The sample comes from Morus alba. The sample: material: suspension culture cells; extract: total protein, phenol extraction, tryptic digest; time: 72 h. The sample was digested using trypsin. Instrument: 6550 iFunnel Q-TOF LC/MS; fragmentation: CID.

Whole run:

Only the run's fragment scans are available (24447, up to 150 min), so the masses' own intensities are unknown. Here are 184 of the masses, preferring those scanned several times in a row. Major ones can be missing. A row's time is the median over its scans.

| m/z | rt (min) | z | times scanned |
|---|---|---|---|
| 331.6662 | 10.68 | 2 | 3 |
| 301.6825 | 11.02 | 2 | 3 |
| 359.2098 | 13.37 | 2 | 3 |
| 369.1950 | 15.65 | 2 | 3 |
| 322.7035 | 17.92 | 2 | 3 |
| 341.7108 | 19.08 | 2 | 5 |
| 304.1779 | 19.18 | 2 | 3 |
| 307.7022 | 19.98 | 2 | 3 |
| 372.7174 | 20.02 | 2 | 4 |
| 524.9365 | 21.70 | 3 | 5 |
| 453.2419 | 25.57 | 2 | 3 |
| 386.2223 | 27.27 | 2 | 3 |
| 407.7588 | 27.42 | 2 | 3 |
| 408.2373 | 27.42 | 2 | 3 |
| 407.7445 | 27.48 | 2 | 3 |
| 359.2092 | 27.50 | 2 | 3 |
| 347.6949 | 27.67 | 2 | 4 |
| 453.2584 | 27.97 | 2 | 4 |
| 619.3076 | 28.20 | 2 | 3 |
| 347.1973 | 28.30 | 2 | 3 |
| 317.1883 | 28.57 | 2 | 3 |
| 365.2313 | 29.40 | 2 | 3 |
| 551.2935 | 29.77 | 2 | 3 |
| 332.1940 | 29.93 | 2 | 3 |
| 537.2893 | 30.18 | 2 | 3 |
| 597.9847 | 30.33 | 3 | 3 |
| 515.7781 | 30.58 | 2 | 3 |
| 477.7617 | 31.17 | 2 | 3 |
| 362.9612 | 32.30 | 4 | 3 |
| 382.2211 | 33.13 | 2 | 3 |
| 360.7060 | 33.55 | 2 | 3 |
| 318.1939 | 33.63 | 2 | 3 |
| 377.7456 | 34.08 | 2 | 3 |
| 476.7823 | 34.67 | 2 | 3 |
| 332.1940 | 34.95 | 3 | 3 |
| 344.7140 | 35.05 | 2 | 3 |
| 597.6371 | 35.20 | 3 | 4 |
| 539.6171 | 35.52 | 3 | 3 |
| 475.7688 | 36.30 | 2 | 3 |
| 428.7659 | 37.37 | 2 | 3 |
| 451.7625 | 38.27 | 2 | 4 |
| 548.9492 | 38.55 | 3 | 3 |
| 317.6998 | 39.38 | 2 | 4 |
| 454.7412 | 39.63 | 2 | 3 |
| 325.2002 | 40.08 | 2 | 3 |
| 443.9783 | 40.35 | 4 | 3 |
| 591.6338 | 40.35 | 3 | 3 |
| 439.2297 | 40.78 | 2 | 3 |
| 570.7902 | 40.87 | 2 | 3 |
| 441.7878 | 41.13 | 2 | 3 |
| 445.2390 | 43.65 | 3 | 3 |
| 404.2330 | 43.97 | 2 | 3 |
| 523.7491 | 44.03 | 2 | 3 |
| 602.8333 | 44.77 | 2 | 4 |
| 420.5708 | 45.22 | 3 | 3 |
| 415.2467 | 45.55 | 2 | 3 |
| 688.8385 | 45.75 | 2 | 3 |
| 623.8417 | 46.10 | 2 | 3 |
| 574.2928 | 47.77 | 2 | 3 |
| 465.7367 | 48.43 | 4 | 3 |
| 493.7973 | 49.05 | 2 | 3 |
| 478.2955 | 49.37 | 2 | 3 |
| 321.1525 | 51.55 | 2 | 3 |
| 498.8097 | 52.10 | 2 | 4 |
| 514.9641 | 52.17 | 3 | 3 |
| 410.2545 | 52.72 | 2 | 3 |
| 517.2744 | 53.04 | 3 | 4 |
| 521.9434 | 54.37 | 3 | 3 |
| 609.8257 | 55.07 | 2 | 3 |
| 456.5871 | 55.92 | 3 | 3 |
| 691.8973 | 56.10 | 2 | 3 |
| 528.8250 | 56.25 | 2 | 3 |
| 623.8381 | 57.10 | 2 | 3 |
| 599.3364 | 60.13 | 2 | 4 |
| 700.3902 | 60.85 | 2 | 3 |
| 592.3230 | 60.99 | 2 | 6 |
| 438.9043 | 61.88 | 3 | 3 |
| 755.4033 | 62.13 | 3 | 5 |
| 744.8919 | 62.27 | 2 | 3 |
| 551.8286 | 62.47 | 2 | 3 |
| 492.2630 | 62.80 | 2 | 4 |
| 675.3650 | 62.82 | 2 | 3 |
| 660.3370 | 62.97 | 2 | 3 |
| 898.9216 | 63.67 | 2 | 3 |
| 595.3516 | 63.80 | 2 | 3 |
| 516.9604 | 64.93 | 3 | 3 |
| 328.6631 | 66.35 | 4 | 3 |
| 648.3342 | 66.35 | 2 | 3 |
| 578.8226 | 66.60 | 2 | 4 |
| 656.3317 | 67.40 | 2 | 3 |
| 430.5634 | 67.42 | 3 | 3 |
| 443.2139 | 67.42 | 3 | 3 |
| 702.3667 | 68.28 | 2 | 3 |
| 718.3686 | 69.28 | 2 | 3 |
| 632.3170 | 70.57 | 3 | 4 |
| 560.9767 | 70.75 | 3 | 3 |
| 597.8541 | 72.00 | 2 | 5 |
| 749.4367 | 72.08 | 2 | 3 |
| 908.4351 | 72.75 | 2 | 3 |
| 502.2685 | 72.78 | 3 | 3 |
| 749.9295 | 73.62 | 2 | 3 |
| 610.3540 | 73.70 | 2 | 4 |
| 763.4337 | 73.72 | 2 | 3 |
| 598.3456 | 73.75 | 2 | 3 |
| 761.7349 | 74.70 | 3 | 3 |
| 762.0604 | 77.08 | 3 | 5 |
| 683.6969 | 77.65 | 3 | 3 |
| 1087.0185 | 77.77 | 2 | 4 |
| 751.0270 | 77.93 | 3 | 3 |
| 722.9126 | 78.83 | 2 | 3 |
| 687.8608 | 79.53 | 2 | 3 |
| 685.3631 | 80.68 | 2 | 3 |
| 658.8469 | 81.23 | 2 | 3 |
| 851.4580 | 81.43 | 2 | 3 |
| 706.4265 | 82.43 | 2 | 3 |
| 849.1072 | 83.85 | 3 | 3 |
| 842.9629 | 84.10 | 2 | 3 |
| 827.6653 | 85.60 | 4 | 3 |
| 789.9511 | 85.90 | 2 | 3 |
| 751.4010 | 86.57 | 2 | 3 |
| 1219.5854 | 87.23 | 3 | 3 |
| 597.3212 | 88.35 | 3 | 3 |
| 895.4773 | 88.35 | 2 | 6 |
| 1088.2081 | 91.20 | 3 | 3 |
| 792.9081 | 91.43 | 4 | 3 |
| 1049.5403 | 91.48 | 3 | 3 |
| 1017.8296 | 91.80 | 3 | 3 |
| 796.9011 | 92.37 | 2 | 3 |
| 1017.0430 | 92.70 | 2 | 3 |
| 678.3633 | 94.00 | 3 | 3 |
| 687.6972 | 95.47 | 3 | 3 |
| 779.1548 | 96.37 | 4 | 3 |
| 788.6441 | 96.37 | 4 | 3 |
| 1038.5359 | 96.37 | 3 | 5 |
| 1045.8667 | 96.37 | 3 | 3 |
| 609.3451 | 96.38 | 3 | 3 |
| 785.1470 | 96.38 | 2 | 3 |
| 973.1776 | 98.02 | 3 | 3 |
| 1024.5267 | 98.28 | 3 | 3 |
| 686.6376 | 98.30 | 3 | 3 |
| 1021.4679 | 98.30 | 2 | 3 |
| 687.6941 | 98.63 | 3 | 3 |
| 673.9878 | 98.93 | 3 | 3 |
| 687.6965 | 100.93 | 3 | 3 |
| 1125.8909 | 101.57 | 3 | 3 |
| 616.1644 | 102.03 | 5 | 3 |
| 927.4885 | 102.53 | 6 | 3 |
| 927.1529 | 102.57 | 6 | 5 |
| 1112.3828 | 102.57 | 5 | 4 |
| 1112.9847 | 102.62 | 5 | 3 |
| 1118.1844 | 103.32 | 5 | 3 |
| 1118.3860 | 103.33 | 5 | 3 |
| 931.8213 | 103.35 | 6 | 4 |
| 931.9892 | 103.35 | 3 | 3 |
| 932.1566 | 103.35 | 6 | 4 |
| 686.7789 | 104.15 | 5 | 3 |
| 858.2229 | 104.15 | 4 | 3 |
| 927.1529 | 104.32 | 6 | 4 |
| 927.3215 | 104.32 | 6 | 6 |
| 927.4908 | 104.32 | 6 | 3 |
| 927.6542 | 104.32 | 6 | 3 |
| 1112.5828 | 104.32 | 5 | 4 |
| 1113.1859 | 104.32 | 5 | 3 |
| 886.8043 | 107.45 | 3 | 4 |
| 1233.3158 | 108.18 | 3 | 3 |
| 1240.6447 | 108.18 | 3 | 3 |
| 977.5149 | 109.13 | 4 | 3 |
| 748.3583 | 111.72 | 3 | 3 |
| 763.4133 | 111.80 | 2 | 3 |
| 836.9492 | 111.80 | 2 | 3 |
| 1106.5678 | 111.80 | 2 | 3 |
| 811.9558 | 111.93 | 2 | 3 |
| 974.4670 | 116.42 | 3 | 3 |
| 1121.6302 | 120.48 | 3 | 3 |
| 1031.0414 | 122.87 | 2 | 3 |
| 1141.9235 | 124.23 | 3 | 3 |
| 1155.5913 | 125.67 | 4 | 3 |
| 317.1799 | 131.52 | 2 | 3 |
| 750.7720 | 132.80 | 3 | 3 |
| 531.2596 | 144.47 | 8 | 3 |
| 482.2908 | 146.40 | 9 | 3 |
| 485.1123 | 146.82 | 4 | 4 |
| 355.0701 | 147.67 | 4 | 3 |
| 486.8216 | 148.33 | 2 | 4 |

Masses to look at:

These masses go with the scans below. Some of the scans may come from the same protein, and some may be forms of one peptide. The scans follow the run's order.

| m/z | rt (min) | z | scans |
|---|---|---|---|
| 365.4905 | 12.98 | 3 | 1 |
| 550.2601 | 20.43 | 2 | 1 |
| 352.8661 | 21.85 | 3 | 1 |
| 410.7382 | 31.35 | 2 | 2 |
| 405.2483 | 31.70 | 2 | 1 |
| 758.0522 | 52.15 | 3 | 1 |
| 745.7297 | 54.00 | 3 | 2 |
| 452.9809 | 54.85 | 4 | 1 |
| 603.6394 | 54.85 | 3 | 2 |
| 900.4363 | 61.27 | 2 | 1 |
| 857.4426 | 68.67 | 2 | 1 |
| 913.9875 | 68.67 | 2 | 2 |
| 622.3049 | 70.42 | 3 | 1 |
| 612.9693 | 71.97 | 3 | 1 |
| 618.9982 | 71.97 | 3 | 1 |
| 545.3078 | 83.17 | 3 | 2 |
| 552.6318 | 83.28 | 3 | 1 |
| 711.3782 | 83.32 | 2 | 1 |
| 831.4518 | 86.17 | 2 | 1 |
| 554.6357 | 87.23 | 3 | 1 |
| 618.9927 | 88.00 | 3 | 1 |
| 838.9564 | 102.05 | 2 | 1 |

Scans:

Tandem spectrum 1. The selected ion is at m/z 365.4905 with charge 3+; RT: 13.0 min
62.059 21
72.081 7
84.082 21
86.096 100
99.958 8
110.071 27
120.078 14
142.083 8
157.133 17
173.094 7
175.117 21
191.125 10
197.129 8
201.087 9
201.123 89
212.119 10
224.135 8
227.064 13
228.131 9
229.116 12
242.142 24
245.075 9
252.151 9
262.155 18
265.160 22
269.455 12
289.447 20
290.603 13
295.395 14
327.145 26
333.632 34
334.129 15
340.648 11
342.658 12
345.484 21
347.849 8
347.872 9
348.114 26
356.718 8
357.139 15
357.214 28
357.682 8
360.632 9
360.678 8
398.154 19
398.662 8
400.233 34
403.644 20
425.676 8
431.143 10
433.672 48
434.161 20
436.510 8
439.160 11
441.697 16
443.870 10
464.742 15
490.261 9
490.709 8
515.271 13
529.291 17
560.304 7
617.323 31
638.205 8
Candidate peptides: {"DLAENNPGAR plus a calcium ion in place of two protons (+37.947 Da), site not determined": 0.25, "another sequence or form": 0.75}
Peak identities: 86.096 Imm-L/I; 175.117 y1; 201.123 a2; 229.116 b2; 327.145 y9³⁺; 398.154 y7²⁺; 400.233 y4; 433.672 y8²⁺

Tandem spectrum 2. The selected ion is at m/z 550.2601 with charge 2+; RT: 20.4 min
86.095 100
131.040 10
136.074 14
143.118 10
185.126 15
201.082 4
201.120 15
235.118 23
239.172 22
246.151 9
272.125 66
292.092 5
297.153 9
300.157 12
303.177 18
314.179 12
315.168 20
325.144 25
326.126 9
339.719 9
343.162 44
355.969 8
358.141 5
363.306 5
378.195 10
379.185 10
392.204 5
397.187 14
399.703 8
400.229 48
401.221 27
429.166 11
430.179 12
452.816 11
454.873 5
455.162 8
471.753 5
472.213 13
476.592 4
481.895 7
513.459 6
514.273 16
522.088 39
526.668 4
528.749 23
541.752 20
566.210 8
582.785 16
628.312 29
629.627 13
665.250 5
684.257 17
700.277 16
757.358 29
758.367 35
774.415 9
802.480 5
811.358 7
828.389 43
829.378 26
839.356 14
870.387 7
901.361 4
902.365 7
Candidate peptides: {"(+43.01)-DLAENNPGAR": 0.85, "another sequence or form": 0.15}
Peak identities: 86.095 Imm-L/I; 272.125 b2; 303.177 y3; 315.168 a3; 343.162 b3; 379.185 y7²⁺; 400.229 y4; 472.213 b4; 514.273 y5; 541.752 precursor-NH3²⁺; 628.312 y6; 700.277 b6; 757.358 y7; 811.358 y8-NH3; 828.389 y8

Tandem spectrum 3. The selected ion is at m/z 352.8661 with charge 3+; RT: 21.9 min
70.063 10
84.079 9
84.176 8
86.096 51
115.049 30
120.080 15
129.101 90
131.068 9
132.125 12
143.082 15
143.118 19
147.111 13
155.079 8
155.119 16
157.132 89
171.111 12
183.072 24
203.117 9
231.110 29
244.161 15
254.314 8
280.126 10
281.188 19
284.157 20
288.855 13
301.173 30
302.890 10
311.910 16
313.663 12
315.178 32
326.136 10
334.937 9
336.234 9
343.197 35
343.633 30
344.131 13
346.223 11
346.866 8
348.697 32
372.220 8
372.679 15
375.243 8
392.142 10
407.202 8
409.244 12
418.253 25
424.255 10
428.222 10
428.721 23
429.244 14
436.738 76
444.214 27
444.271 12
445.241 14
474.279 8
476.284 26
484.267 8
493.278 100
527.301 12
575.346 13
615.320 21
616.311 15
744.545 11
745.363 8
Candidate peptides: {"ALKEWGQPK": 0.50, "AIKEWGQPK": 0.50}
Peak identities for the leading candidate: 70.063 Imm-P; 86.096 Imm-L/I; 129.101 y1-H2O; 147.111 y1; 157.132 a2; 244.161 y2; 346.866 precursor-H2O³⁺; 372.220 y3; 372.679 y6²⁺; 424.255 b4-H2O; 428.222 y7-NH3²⁺; 429.244 y4; 436.738 y7²⁺; 484.267 y8-H2O²⁺; 493.278 y8²⁺; 615.320 y5

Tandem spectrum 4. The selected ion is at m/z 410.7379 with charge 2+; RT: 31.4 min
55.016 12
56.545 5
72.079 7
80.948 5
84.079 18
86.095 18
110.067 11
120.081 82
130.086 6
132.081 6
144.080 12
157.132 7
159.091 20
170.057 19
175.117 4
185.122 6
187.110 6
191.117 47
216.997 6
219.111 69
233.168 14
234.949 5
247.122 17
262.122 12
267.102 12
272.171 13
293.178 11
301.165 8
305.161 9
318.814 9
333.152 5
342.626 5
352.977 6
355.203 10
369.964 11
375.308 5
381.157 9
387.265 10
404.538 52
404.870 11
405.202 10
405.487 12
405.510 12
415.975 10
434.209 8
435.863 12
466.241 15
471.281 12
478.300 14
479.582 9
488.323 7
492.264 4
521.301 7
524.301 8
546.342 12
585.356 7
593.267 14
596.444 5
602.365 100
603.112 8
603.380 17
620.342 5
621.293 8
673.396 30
Candidate peptides: {"FAGGTVLR": 0.90}
Peak identities: 72.079 Imm-V; 86.095 Imm-L/I; 120.081 Imm-F; 175.117 y1; 191.117 a2; 219.111 b2; 305.161 a4; 333.152 b4; 387.265 y3; 434.209 b5; 471.281 y4-NH3; 488.323 y4; 602.365 y6; 673.396 y7

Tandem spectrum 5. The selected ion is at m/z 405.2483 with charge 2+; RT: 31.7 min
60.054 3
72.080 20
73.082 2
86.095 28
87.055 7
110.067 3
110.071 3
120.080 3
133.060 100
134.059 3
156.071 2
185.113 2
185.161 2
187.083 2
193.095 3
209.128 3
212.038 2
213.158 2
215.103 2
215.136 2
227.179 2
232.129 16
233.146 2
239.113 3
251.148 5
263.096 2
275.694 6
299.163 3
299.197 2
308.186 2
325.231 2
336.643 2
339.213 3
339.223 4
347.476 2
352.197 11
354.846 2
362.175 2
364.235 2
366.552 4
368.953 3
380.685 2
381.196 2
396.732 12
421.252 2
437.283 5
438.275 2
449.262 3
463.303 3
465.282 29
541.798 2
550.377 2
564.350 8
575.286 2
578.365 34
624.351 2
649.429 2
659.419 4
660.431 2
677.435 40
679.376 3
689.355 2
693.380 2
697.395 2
Candidate peptides: {"ITHLIVN": 0.40, "ITHIIVN": 0.40, "another sequence or form": 0.20}
Peak identities for the leading candidate: 72.080 Imm-V; 73.082 Imm-V 13C; 86.095 Imm-L/I; 87.055 Imm-N; 110.071 Imm-H; 133.060 y1; 213.158 internal-IV; 215.103 y2-NH3; 215.136 b2; 232.129 y2; 233.146 b4²⁺; 239.113 internal-TH; 251.148 internal-HL; 339.223 b6²⁺; 352.197 b3; 364.235 internal-HLI; 396.732 precursor-NH3²⁺; 437.283 a4; 463.303 internal-HLIV; 465.282 b4; 578.365 b5; 659.419 b6-H2O; 677.435 b6; 679.376 y6-NH3

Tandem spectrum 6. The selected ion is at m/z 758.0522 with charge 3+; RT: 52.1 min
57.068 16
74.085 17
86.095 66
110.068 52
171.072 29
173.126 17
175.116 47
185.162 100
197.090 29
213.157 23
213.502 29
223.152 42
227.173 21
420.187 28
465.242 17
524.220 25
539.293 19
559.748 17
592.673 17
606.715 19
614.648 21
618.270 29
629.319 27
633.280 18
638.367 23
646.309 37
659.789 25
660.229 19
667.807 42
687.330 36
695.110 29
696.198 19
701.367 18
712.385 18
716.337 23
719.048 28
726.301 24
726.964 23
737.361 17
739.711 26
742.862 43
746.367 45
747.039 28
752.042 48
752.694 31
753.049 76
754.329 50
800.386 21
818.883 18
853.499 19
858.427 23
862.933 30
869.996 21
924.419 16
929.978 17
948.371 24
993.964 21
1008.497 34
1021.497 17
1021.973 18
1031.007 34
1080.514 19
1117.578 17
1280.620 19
Candidate peptides: {"LVSNSQVILPNSENTVGGHLR plus a potassium ion in place of a proton (+37.956 Da), site not determined": 0.40, "another sequence or form": 0.60}
Peak identities: 86.095 Imm-L/I; 110.068 Imm-H; 175.116 y1; 185.162 a2; 213.157 b2; 539.293 y5; 629.319 b6; 638.367 y6; 659.789 y12²⁺; 687.330 y19³⁺; 716.337 y13²⁺; 752.042 precursor-H2O³⁺; 1021.497 y19-H2O²⁺; 1021.973 y19-NH3²⁺

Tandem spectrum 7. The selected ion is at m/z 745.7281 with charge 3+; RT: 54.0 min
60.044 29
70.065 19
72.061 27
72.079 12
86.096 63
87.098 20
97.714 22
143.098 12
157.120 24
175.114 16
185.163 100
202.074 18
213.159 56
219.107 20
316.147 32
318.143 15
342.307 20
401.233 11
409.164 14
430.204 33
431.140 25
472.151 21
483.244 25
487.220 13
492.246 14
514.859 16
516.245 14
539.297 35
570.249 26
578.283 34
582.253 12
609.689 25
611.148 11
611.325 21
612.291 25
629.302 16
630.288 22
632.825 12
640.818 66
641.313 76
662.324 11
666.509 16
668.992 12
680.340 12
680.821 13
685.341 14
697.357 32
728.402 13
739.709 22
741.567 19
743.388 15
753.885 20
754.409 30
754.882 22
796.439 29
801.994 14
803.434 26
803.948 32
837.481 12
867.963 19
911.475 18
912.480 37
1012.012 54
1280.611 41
Candidate peptides: {"LVSNSQ(+0.98)VILPNSENTVGGHLR": 0.85, "another sequence or form": 0.15}
Peak identities: 60.044 Imm-S; 70.065 Imm-P; 72.079 Imm-V; 86.096 Imm-L/I; 185.163 a2; 213.159 b2; 316.147 internal-SQ(+0.98)V; 483.244 y9-NH3²⁺; 539.297 y5; 612.291 b6-H2O; 640.818 y12²⁺; 697.357 y13²⁺; 739.709 precursor-H2O³⁺; 803.434 y15²⁺; 867.963 y16²⁺; 911.475 y17²⁺; 1012.012 y19²⁺; 1280.611 y12

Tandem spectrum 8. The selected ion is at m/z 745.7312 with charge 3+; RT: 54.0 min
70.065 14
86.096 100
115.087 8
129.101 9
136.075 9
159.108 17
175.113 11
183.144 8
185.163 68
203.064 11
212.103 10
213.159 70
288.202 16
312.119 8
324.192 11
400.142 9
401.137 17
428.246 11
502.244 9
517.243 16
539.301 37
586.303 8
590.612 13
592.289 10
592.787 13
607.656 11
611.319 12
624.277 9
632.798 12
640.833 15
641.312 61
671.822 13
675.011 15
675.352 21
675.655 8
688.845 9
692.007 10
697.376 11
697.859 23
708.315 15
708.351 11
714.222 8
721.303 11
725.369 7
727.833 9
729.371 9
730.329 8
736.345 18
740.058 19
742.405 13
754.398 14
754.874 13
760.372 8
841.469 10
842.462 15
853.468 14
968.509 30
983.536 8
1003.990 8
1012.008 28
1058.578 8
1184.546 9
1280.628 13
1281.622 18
The same precursor as scan 7 and at about the same time. A modification may sit on another residue here, which would move the fragments between the two sites. Shared peaks include scan 7's b2, y5 and y19²⁺.
Candidate peptides: {"LVSNSQVILPN(+0.98)SENTVGGHLR": 0.80, "another sequence or form": 0.20}
Peak identities: 70.065 Imm-P; 86.096 Imm-L/I; 185.163 a2; 213.159 b2; 288.202 y2; 428.246 internal-SQVI; 539.301 y5; 592.787 y11²⁺; 611.319 b6-H2O; 632.798 y12-NH3²⁺; 641.312 y12²⁺; 675.011 y19³⁺; 688.845 y13-H2O²⁺; 697.859 y13²⁺; 740.058 precursor-NH3³⁺; 754.398 y14²⁺; 841.469 b8; 853.468 y8; 968.509 y18²⁺; 1012.008 y19²⁺; 1184.546 y11; 1281.622 y12

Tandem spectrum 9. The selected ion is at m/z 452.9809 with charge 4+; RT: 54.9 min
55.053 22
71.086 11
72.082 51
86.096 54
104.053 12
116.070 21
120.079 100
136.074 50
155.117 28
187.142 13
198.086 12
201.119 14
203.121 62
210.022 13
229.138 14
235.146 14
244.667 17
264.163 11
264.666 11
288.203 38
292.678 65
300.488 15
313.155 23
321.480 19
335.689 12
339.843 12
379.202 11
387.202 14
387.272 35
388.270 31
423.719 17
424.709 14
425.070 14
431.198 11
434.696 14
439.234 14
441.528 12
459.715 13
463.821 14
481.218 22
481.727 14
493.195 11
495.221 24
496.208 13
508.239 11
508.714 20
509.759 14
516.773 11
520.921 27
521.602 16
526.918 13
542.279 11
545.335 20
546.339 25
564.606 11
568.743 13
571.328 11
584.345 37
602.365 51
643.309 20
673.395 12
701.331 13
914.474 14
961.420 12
Against scan 4, the neutral mass is about 988.43 Da heavier. Recurring here: scan 4's y3, y6 and y7.
Candidate peptides: {"VMLYHQGC(+57.02)FAGGTVLR": 0.90}
Peak identities: 72.082 Imm-V; 86.096 Imm-L/I; 104.053 Imm-M; 120.079 Imm-F; 136.074 Imm-Y; 203.121 a2; 244.667 y4²⁺; 264.666 y5-NH3²⁺; 288.203 y2; 292.678 y6-H2O²⁺; 387.272 y3; 495.221 b8²⁺; 545.335 y5; 584.345 y6-H2O; 602.365 y6; 643.309 y12-NH3²⁺; 673.395 y7

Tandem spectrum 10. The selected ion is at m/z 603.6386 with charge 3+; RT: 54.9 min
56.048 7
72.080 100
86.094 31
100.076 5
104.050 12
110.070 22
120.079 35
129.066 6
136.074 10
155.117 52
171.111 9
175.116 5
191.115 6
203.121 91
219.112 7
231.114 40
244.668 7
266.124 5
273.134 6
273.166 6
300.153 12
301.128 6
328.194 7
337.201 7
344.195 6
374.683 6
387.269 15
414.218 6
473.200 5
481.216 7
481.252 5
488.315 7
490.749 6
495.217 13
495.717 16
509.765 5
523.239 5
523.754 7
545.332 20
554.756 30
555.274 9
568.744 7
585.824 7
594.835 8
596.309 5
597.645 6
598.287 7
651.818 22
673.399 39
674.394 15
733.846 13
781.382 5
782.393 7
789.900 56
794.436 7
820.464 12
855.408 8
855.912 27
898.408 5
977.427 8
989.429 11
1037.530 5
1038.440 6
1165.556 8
Same neutral mass as scan 9, at another charge and at about the same time. Recurring here: that scan's b8²⁺, y3, y5 and y7.
Candidate peptides: {"VMLYHQGC(+57.02)FAGGTVLR": 0.99}
Peak identities: 72.080 Imm-V; 86.094 Imm-L/I; 104.050 Imm-M; 110.070 Imm-H; 120.079 Imm-F; 129.066 internal-AG; 136.074 Imm-Y; 175.116 y1; 191.115 internal-FA-CO; 203.121 a2; 219.112 internal-FA; 231.114 b2; 266.124 internal-HQ; 273.134 internal-YH-CO; 301.128 internal-YH; 328.194 y7-H2O²⁺; 337.201 y7²⁺; 344.195 b3; 387.269 y3; 488.315 y4; 490.749 y9²⁺; 495.217 b8²⁺; 495.717 b8²⁺ 13C; 545.332 y5; 568.744 b9²⁺; 651.818 y12²⁺; 673.399 y7; 781.382 y14-NH3²⁺; 789.900 y14²⁺; 820.464 y8; 855.408 y15²⁺; 989.429 b8; 1037.530 y10; 1165.556 y11

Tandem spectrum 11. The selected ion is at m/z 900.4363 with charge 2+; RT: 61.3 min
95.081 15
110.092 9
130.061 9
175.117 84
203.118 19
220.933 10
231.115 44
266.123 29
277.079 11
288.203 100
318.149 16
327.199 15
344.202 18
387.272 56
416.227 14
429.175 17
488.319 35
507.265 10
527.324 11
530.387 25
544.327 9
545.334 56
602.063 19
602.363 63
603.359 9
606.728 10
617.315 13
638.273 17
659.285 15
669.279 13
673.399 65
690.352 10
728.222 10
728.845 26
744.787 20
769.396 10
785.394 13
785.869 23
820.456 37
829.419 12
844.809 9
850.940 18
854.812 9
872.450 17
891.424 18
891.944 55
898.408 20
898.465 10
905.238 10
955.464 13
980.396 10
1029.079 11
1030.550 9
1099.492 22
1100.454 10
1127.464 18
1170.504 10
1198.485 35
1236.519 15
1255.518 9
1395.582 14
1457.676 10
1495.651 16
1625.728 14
Compared with scan 10, this peptide measures about 9.04 Da lighter. The peaks in common include scan 10's b2, b3, y1, y3, y4, y5, y7 and y8. Shifted by that mass: scan 10's b8 to 980.396.
Candidate peptides: {"VMLYHQGC(+47.98)FAGGTVLR": 0.85, "another sequence or form": 0.15}
Peak identities: 175.117 y1; 203.118 a2; 231.115 b2; 266.123 internal-HQ; 288.203 y2; 344.202 b3; 387.272 y3; 488.319 y4; 507.265 b4; 527.324 y5-H2O; 545.334 y5; 602.363 y6; 673.399 y7; 728.845 y13²⁺; 820.456 y8; 891.424 precursor-H2O²⁺; 980.396 b8; 1127.464 b9; 1170.504 a10; 1198.485 b10; 1255.518 b11; 1395.582 b13-H2O; 1495.651 b14-NH3; 1625.728 b15

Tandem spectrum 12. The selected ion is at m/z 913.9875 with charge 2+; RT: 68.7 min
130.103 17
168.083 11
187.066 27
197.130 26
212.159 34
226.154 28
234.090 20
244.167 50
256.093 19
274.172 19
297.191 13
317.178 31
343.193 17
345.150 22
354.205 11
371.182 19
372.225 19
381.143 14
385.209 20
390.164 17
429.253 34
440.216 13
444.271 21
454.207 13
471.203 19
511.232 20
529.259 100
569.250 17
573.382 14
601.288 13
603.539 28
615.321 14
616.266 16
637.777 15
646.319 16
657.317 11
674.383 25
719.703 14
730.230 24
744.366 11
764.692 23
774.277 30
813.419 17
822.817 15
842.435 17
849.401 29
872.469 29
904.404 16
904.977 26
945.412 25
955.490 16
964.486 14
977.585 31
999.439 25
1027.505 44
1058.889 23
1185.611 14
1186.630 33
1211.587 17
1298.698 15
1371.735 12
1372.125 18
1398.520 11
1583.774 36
Candidate peptides: {"LGESAAIEALKEWGQPK": 0.50, "LGESAAIEAIKEWGQPK": 0.50}
Peak identities for the leading candidate: 226.154 y2-H2O; 244.167 y2; 372.225 y3; 385.209 internal-AAIE; 429.253 y4; 440.216 b5-H2O; 529.259 b6; 615.321 y5; 744.366 y6; 842.435 b9; 872.469 y7; 904.977 precursor-H2O²⁺; 1185.611 y10; 1298.698 y11

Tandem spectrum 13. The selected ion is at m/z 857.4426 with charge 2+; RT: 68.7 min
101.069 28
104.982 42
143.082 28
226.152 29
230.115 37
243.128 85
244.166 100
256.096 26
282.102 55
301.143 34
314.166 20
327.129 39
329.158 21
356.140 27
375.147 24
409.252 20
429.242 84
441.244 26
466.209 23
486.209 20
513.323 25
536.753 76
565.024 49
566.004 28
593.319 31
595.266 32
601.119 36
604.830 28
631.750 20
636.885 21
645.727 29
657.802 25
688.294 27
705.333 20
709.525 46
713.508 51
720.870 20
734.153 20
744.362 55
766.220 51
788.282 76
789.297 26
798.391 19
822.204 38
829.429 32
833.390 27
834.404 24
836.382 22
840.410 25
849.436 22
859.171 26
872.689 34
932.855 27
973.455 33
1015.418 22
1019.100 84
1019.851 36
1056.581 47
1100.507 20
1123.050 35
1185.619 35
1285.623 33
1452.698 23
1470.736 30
Candidate peptides: {"GESAAIEALKEWGQPK": 0.20, "GESAAIEAIKEWGQPK": 0.20, "another sequence or form": 0.60}
Peak identities for the leading candidate: 101.069 Imm-Q; 226.152 y2-H2O; 244.166 y2; 256.096 b3-H2O; 327.129 b4-H2O; 429.242 y4; 593.319 y10²⁺; 744.362 y6; 1056.581 y9; 1185.619 y10; 1285.623 b12; 1452.698 b14-H2O; 1470.736 b14

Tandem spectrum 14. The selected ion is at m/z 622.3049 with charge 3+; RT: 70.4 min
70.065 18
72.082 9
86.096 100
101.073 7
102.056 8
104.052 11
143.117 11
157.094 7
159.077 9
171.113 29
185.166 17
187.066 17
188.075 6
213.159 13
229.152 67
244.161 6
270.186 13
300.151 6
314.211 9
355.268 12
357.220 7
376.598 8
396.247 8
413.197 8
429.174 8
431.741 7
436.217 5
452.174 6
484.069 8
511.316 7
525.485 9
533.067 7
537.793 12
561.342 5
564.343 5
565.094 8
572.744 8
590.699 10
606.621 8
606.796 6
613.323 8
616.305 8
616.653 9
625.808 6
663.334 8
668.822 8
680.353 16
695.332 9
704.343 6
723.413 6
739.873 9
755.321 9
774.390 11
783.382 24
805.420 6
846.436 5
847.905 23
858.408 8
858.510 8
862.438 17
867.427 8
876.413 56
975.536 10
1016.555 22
Candidate peptides: {"LGESAAIEALKEWGQPK + a calcium ion in place of two protons (+37.947 Da) (site open)": 0.45, "LGESAAIEAIKEWGQPK plus a calcium ion in place of two protons (+37.947 Da), site not determined": 0.45}
Peak identities for the leading candidate: 70.065 Imm-P; 86.096 Imm-L/I; 143.117 a2; 159.077 internal-SA; 171.113 b2; 244.161 y2; 300.151 b3; 616.305 precursor-H2O³⁺; 625.808 b12²⁺; 668.822 y11²⁺; 704.343 y12²⁺; 739.873 y13²⁺; 774.390 y14-H2O²⁺; 783.382 y14²⁺; 847.905 y15²⁺; 867.427 y16-H2O²⁺; 876.413 y16²⁺

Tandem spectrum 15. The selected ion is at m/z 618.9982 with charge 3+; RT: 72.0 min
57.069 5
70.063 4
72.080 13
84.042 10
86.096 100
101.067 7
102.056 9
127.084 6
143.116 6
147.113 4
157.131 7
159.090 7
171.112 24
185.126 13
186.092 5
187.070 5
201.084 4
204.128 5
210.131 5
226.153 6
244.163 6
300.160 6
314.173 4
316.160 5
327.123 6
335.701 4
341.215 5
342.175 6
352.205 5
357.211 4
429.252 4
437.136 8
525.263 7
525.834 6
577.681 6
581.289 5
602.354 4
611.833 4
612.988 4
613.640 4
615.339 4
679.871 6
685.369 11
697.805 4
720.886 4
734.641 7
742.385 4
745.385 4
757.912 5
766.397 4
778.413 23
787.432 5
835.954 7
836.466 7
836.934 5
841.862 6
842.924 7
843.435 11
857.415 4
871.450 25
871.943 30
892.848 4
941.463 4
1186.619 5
Candidate peptides: {"LGES(+27.99)AAIEALKEWGQPK": 0.45, "LGES(+27.99)AAIEAIKEWGQPK": 0.45}
Peak identities for the leading candidate: 70.063 Imm-P; 86.096 Imm-L/I; 102.056 Imm-E; 143.116 a2; 147.113 y1; 159.090 Imm-W; 171.112 b2; 187.070 internal-GE; 244.163 y2; 300.160 b3; 314.173 internal-AIE; 429.252 y4; 612.988 precursor-H2O³⁺; 685.369 y12²⁺; 720.886 y13²⁺; 742.385 b14²⁺; 778.413 y14²⁺; 842.924 y15²⁺; 871.450 y16²⁺

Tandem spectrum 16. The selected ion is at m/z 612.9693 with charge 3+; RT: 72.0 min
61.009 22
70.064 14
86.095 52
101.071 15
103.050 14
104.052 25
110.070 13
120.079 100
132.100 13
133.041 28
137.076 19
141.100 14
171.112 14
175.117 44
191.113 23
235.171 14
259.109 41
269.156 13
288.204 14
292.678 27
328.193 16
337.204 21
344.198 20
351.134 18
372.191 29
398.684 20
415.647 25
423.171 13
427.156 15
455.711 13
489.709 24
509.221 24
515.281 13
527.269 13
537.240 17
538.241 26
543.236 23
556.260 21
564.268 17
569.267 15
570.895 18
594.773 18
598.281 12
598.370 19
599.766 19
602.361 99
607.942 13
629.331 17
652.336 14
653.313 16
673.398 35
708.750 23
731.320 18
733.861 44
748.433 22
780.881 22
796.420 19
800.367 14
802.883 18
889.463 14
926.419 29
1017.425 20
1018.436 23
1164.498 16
Compared with scan 9, the neutral mass is about 27.99 Da heavier. Recurring here: scan 9's y2, y6 and y7. Shifted by that mass, divided by the ion's charge: scan 9's b8²⁺ to 509.221.
Candidate peptides: {"(+27.99)-VMLYHQGC(+57.02)FAGGTVLR": 0.85, "another sequence or form": 0.15}
Peak identities: 86.095 Imm-L/I; 101.071 Imm-Q; 104.052 Imm-M; 110.070 Imm-H; 120.079 Imm-F; 175.117 y1; 259.109 b2; 288.204 y2; 292.678 y6-H2O²⁺; 328.193 y7-H2O²⁺; 337.204 y7²⁺; 344.198 a3; 372.191 b3; 509.221 b8²⁺; 602.361 y6; 673.398 y7; 780.881 y14-H2O²⁺; 800.367 b6; 1017.425 b8; 1018.436 b8 13C; 1164.498 b9

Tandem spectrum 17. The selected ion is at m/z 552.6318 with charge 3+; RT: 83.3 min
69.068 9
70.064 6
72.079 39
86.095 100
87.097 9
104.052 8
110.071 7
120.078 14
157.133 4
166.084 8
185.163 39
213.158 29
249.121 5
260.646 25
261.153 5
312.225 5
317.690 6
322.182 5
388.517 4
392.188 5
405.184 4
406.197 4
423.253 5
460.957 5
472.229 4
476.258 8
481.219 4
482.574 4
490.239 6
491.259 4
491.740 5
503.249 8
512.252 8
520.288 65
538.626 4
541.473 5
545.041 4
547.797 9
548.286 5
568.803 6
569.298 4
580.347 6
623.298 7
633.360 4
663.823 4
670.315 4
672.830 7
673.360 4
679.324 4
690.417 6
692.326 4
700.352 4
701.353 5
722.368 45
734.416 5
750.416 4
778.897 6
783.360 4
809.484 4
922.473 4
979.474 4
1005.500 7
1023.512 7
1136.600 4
Candidate peptides: {"VLVVC(+57.02)SELTIPTFR plus a sodium ion in place of a proton (+21.982 Da), site not determined": 0.90}
Peak identities: 70.064 Imm-P; 72.079 Imm-V; 86.095 Imm-L/I; 87.097 Imm-L/I 13C; 120.078 Imm-F; 185.163 a2; 213.158 b2; 249.121 internal-TF; 260.646 y4²⁺; 312.225 b3; 322.182 y2; 491.259 y8-NH3²⁺; 520.288 y4; 623.298 y10²⁺; 633.360 y5; 663.823 y11-H2O²⁺; 672.830 y11²⁺; 722.368 y12²⁺; 734.416 y6; 778.897 y13²⁺; 922.473 b8; 1005.500 b9-H2O; 1023.512 b9; 1136.600 b10

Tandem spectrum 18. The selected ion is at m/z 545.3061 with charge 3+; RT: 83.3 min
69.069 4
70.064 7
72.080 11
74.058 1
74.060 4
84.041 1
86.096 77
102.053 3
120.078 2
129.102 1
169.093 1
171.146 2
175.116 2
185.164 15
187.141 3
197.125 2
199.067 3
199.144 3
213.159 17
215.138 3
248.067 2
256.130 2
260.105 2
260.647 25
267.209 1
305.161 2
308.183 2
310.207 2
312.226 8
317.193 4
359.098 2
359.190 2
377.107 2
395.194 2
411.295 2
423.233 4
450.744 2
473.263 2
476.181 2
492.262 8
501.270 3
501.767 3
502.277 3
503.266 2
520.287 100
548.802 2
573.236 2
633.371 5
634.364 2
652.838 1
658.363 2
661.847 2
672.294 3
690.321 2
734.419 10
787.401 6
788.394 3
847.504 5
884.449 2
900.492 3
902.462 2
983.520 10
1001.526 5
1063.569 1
Compared with scan 17, this peptide measures about 21.98 Da lighter. Recurring here: scan 17's b2, b3, y4, y4²⁺, y5 and y6. Shifted by that mass, divided by the ion's charge: that scan's b8 to 900.492, b9 to 1001.526, y11²⁺ to 661.847.
Candidate peptides: {"VLVVC(+57.02)SELTIPTFR": 0.99}
Peak identities: 70.064 Imm-P; 72.080 Imm-V; 74.060 Imm-T; 86.096 Imm-L/I; 120.078 Imm-F; 175.116 y1; 185.164 a2; 199.144 internal-VV; 213.159 b2; 215.138 internal-LT; 260.105 internal-VC(+57.02); 260.647 y4²⁺; 305.161 y2-NH3; 308.183 y5-H2O²⁺; 312.226 b3; 317.193 y5²⁺; 411.295 b4; 423.233 y3; 476.181 internal-VC(+57.02)SE; 502.277 y4-H2O; 503.266 y4-NH3; 520.287 y4; 633.371 y5; 652.838 y11-H2O²⁺; 658.363 b6; 661.847 y11²⁺; 734.419 y6; 787.401 b7; 847.504 y7; 900.492 b8; 983.520 b9-H2O; 1001.526 b9; 1063.569 y9

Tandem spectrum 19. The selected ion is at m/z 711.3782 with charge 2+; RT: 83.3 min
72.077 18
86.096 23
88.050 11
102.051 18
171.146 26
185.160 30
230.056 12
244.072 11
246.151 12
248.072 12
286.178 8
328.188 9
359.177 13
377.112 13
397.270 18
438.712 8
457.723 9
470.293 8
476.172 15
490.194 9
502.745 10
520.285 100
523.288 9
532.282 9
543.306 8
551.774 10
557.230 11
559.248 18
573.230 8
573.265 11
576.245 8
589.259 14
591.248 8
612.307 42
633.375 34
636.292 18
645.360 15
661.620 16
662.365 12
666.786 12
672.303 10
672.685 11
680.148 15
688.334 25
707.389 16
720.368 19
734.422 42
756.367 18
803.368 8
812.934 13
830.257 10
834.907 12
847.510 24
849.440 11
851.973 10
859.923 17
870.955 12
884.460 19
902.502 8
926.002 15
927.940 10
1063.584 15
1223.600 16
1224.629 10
Against scan 18, the neutral mass is about 212.15 Da lighter. Recurring here: that scan's y4, y5, y6, y7 and y9. Moved by the same mass: that scan's b8 to 688.334 (b6 here).
Candidate peptides: {"VVC(+57.02)SELTIPTFR": 0.99}
Peak identities: 86.096 Imm-L/I; 171.146 a2; 359.177 b3; 377.112 internal-C(+57.02)SE; 490.194 internal-C(+57.02)SEL; 520.285 y4; 523.288 y9-H2O²⁺; 532.282 y9²⁺; 557.230 b5-H2O; 612.307 y10²⁺; 633.375 y5; 688.334 b6; 734.422 y6; 847.510 y7; 884.460 b8-H2O; 1063.584 y9; 1223.600 y10

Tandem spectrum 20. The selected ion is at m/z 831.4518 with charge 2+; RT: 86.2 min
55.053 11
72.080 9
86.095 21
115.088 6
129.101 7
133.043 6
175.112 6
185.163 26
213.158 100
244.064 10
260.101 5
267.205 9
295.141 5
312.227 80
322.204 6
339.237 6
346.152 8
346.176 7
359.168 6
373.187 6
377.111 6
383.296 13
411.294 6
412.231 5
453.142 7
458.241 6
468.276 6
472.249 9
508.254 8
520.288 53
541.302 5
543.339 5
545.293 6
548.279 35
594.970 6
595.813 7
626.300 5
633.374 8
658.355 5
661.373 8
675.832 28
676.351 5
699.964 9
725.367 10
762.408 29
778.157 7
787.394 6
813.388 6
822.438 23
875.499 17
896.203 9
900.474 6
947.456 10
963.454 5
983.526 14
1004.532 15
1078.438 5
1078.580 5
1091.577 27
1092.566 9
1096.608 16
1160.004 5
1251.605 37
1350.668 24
Candidate peptides: {"VLVVC(+57.02)SELT(+27.99)IPTFR": 0.45, "VLVVC(+57.02)SELTIPT(+27.99)FR": 0.40, "another sequence or form": 0.15}
Peak identities for the leading candidate: 72.080 Imm-V; 86.095 Imm-L/I; 133.043 Imm-C(cam); 185.163 a2; 213.158 b2; 312.227 b3; 346.176 internal-PTF; 377.111 internal-C(+57.02)SE; 383.296 a4; 411.294 b4; 520.288 y4; 626.300 y10²⁺; 633.374 y5; 658.355 b6; 675.832 y11²⁺; 725.367 y12²⁺; 762.408 y6; 787.394 b7; 822.438 precursor-H2O²⁺; 875.499 y7; 900.474 b8; 1004.532 y8; 1091.577 y9; 1251.605 y10; 1350.668 y11

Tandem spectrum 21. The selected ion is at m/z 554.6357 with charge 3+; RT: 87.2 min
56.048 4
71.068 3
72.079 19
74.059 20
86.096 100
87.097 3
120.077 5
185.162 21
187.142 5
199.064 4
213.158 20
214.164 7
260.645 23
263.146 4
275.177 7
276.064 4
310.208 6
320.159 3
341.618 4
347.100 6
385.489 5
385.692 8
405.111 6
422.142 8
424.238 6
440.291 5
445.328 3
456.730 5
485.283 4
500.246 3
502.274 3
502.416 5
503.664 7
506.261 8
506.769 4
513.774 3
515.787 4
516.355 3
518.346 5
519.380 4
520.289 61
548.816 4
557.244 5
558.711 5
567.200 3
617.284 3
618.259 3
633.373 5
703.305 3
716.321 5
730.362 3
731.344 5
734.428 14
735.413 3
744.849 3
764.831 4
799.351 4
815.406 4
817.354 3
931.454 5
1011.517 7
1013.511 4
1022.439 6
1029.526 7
Candidate peptides: {"VLVVC(+57.02)S(+27.99)ELTIPTFR": 0.30, "(+27.99)-VLVVC(+57.02)SELTIPTFR": 0.05, "another sequence or form": 0.65}
Peak identities for the leading candidate: 72.079 Imm-V; 74.059 Imm-T; 86.096 Imm-L/I; 185.162 a2; 213.158 b2; 260.645 y4²⁺; 276.064 internal-C(+57.02)S(+27.99); 405.111 internal-C(+57.02)S(+27.99)E; 502.274 y4-H2O; 520.289 y4; 633.373 y5; 734.428 y6; 815.406 b7; 1011.517 b9-H2O; 1029.526 b9

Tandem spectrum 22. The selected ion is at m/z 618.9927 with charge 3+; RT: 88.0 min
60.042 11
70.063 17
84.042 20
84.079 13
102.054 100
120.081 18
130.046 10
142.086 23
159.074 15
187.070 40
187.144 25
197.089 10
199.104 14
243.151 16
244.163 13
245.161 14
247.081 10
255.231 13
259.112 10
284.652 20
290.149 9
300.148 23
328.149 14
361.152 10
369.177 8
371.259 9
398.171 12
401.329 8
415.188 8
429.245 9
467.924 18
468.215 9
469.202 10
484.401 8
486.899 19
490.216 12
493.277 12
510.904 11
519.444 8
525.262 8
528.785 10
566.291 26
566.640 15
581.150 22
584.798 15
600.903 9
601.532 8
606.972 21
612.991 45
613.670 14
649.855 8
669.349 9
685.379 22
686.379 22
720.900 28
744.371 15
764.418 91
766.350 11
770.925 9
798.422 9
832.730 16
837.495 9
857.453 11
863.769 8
Candidate peptides: {"(+27.99)-LGESAAIEALKEWGQPK": 0.45, "(+27.99)-LGESAAIEAIKEWGQPK": 0.45, "another sequence or form": 0.10}
Peak identities for the leading candidate: 70.063 Imm-P; 102.054 Imm-E; 142.086 b1; 244.163 y2; 328.149 b3; 415.188 b4; 429.245 y4; 468.215 b5-H2O; 493.277 y8²⁺; 584.798 y10-NH3²⁺; 612.991 precursor-H2O³⁺; 649.855 y11²⁺; 685.379 y12²⁺; 720.900 y13²⁺; 744.371 y6; 764.418 y14²⁺; 857.453 y16²⁺

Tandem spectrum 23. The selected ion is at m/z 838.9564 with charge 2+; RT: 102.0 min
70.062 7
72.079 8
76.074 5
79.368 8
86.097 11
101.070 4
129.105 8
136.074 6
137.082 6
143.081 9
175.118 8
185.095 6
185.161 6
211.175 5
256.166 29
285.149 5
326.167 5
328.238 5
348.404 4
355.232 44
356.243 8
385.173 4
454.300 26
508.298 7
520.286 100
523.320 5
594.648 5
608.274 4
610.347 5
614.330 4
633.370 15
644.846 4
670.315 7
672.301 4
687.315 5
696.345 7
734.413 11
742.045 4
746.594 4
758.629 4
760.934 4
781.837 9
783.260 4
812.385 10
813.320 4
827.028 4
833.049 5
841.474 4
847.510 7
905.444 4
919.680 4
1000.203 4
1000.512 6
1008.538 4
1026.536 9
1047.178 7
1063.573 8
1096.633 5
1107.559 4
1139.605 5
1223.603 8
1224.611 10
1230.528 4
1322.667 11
Compared with scan 18, this peptide measures about 43.00 Da heavier. Shared peaks include scan 18's y1, y4, y5, y6, y7 and y9. Shifted by that mass: that scan's b2 to 256.166, b3 to 355.232, b4 to 454.300.
Candidate peptides: {"(+43.01)-VLVVC(+57.02)SELTIPTFR": 0.90}
Peak identities: 70.062 Imm-P; 72.079 Imm-V; 86.097 Imm-L/I; 143.081 b1; 175.118 y1; 256.166 b2; 355.232 b3; 454.300 b4; 520.286 y4; 614.330 b5; 633.370 y5; 734.413 y6; 812.385 b7-H2O; 847.510 y7; 1026.536 b9-H2O; 1063.573 y9; 1139.605 b10-H2O; 1223.603 y10; 1224.611 y10 13C; 1322.667 y11

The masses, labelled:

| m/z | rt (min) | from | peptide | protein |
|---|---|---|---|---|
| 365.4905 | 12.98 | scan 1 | DLAENNPGAR and a calcium ion in place of two protons (+37.947 Da), position not fixed by the fragments (only a guess) | CHS3, if the peptide is right |
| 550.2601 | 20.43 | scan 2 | (+43.01)-DLAENNPGAR | CHS3 |
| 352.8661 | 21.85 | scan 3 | ALKEWGQPK (I or L uncertain) | CHS3 |
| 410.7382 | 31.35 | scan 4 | FAGGTVLR | CHS3 |
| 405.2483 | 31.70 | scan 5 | ITHLIVN (only a guess) | CHS3, if the peptide is right |
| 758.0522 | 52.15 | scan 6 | LVSNSQVILPNSENTVGGHLR, carrying a potassium ion in place of a proton (+37.956 Da) at an undetermined site (only a guess) | CHS3, if the peptide is right |
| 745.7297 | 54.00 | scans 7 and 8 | LVSNSQ(+0.98)VILPNSENTVGGHLR | CHS3 |
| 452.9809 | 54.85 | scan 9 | VMLYHQGC(+57.02)FAGGTVLR | CHS3 |
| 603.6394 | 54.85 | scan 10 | VMLYHQGC(+57.02)FAGGTVLR | CHS3 |
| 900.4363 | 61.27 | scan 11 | VMLYHQGC(+47.98)FAGGTVLR | CHS3 |
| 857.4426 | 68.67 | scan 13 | GESAAIEALKEWGQPK (only a guess) | CHS3, if the peptide is right |
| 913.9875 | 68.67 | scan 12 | LGESAAIEALKEWGQPK (I or L uncertain) | CHS3 |
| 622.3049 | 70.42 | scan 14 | LGESAAIEALKEWGQPK + a calcium ion in place of two protons (+37.947 Da) (site open) (I or L uncertain) | CHS3 |
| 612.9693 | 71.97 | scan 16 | (+27.99)-VMLYHQGC(+57.02)FAGGTVLR | CHS3 |
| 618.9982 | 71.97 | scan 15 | LGES(+27.99)AAIEALKEWGQPK (I or L uncertain) | CHS3 |
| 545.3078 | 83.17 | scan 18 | VLVVC(+57.02)SELTIPTFR | CHS3 |
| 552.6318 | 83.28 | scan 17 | VLVVC(+57.02)SELTIPTFR + a sodium ion in place of a proton (+21.982 Da) (site open) | CHS3 |
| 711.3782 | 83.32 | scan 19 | VVC(+57.02)SELTIPTFR | CHS3 |
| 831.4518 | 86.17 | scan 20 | VLVVC(+57.02)SELT(+27.99)IPTFR (site uncertain) | CHS3 |
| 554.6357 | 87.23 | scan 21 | VLVVC(+57.02)S(+27.99)ELTIPTFR (only a guess) | CHS3, if the peptide is right |
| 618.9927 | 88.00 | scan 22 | (+27.99)-LGESAAIEALKEWGQPK (I or L uncertain) | CHS3 |
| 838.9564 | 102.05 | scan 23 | (+43.01)-VLVVC(+57.02)SELTIPTFR | CHS3 |

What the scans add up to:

- Scans 2, 3, 4, 7, 9, 10, 11, 12, 14, 15, 16, 17, 18, 19, 20, 22 and 23: 8 peptides of Chalcone synthase 3 (CHS3, A0A0M3STX2, Morus alba). These scans cover residues 111-127, 163-178, 182-205 and 247-267 of its 399 residues. Scans 1, 5, 6, 8, 13 and 21 may belong here too.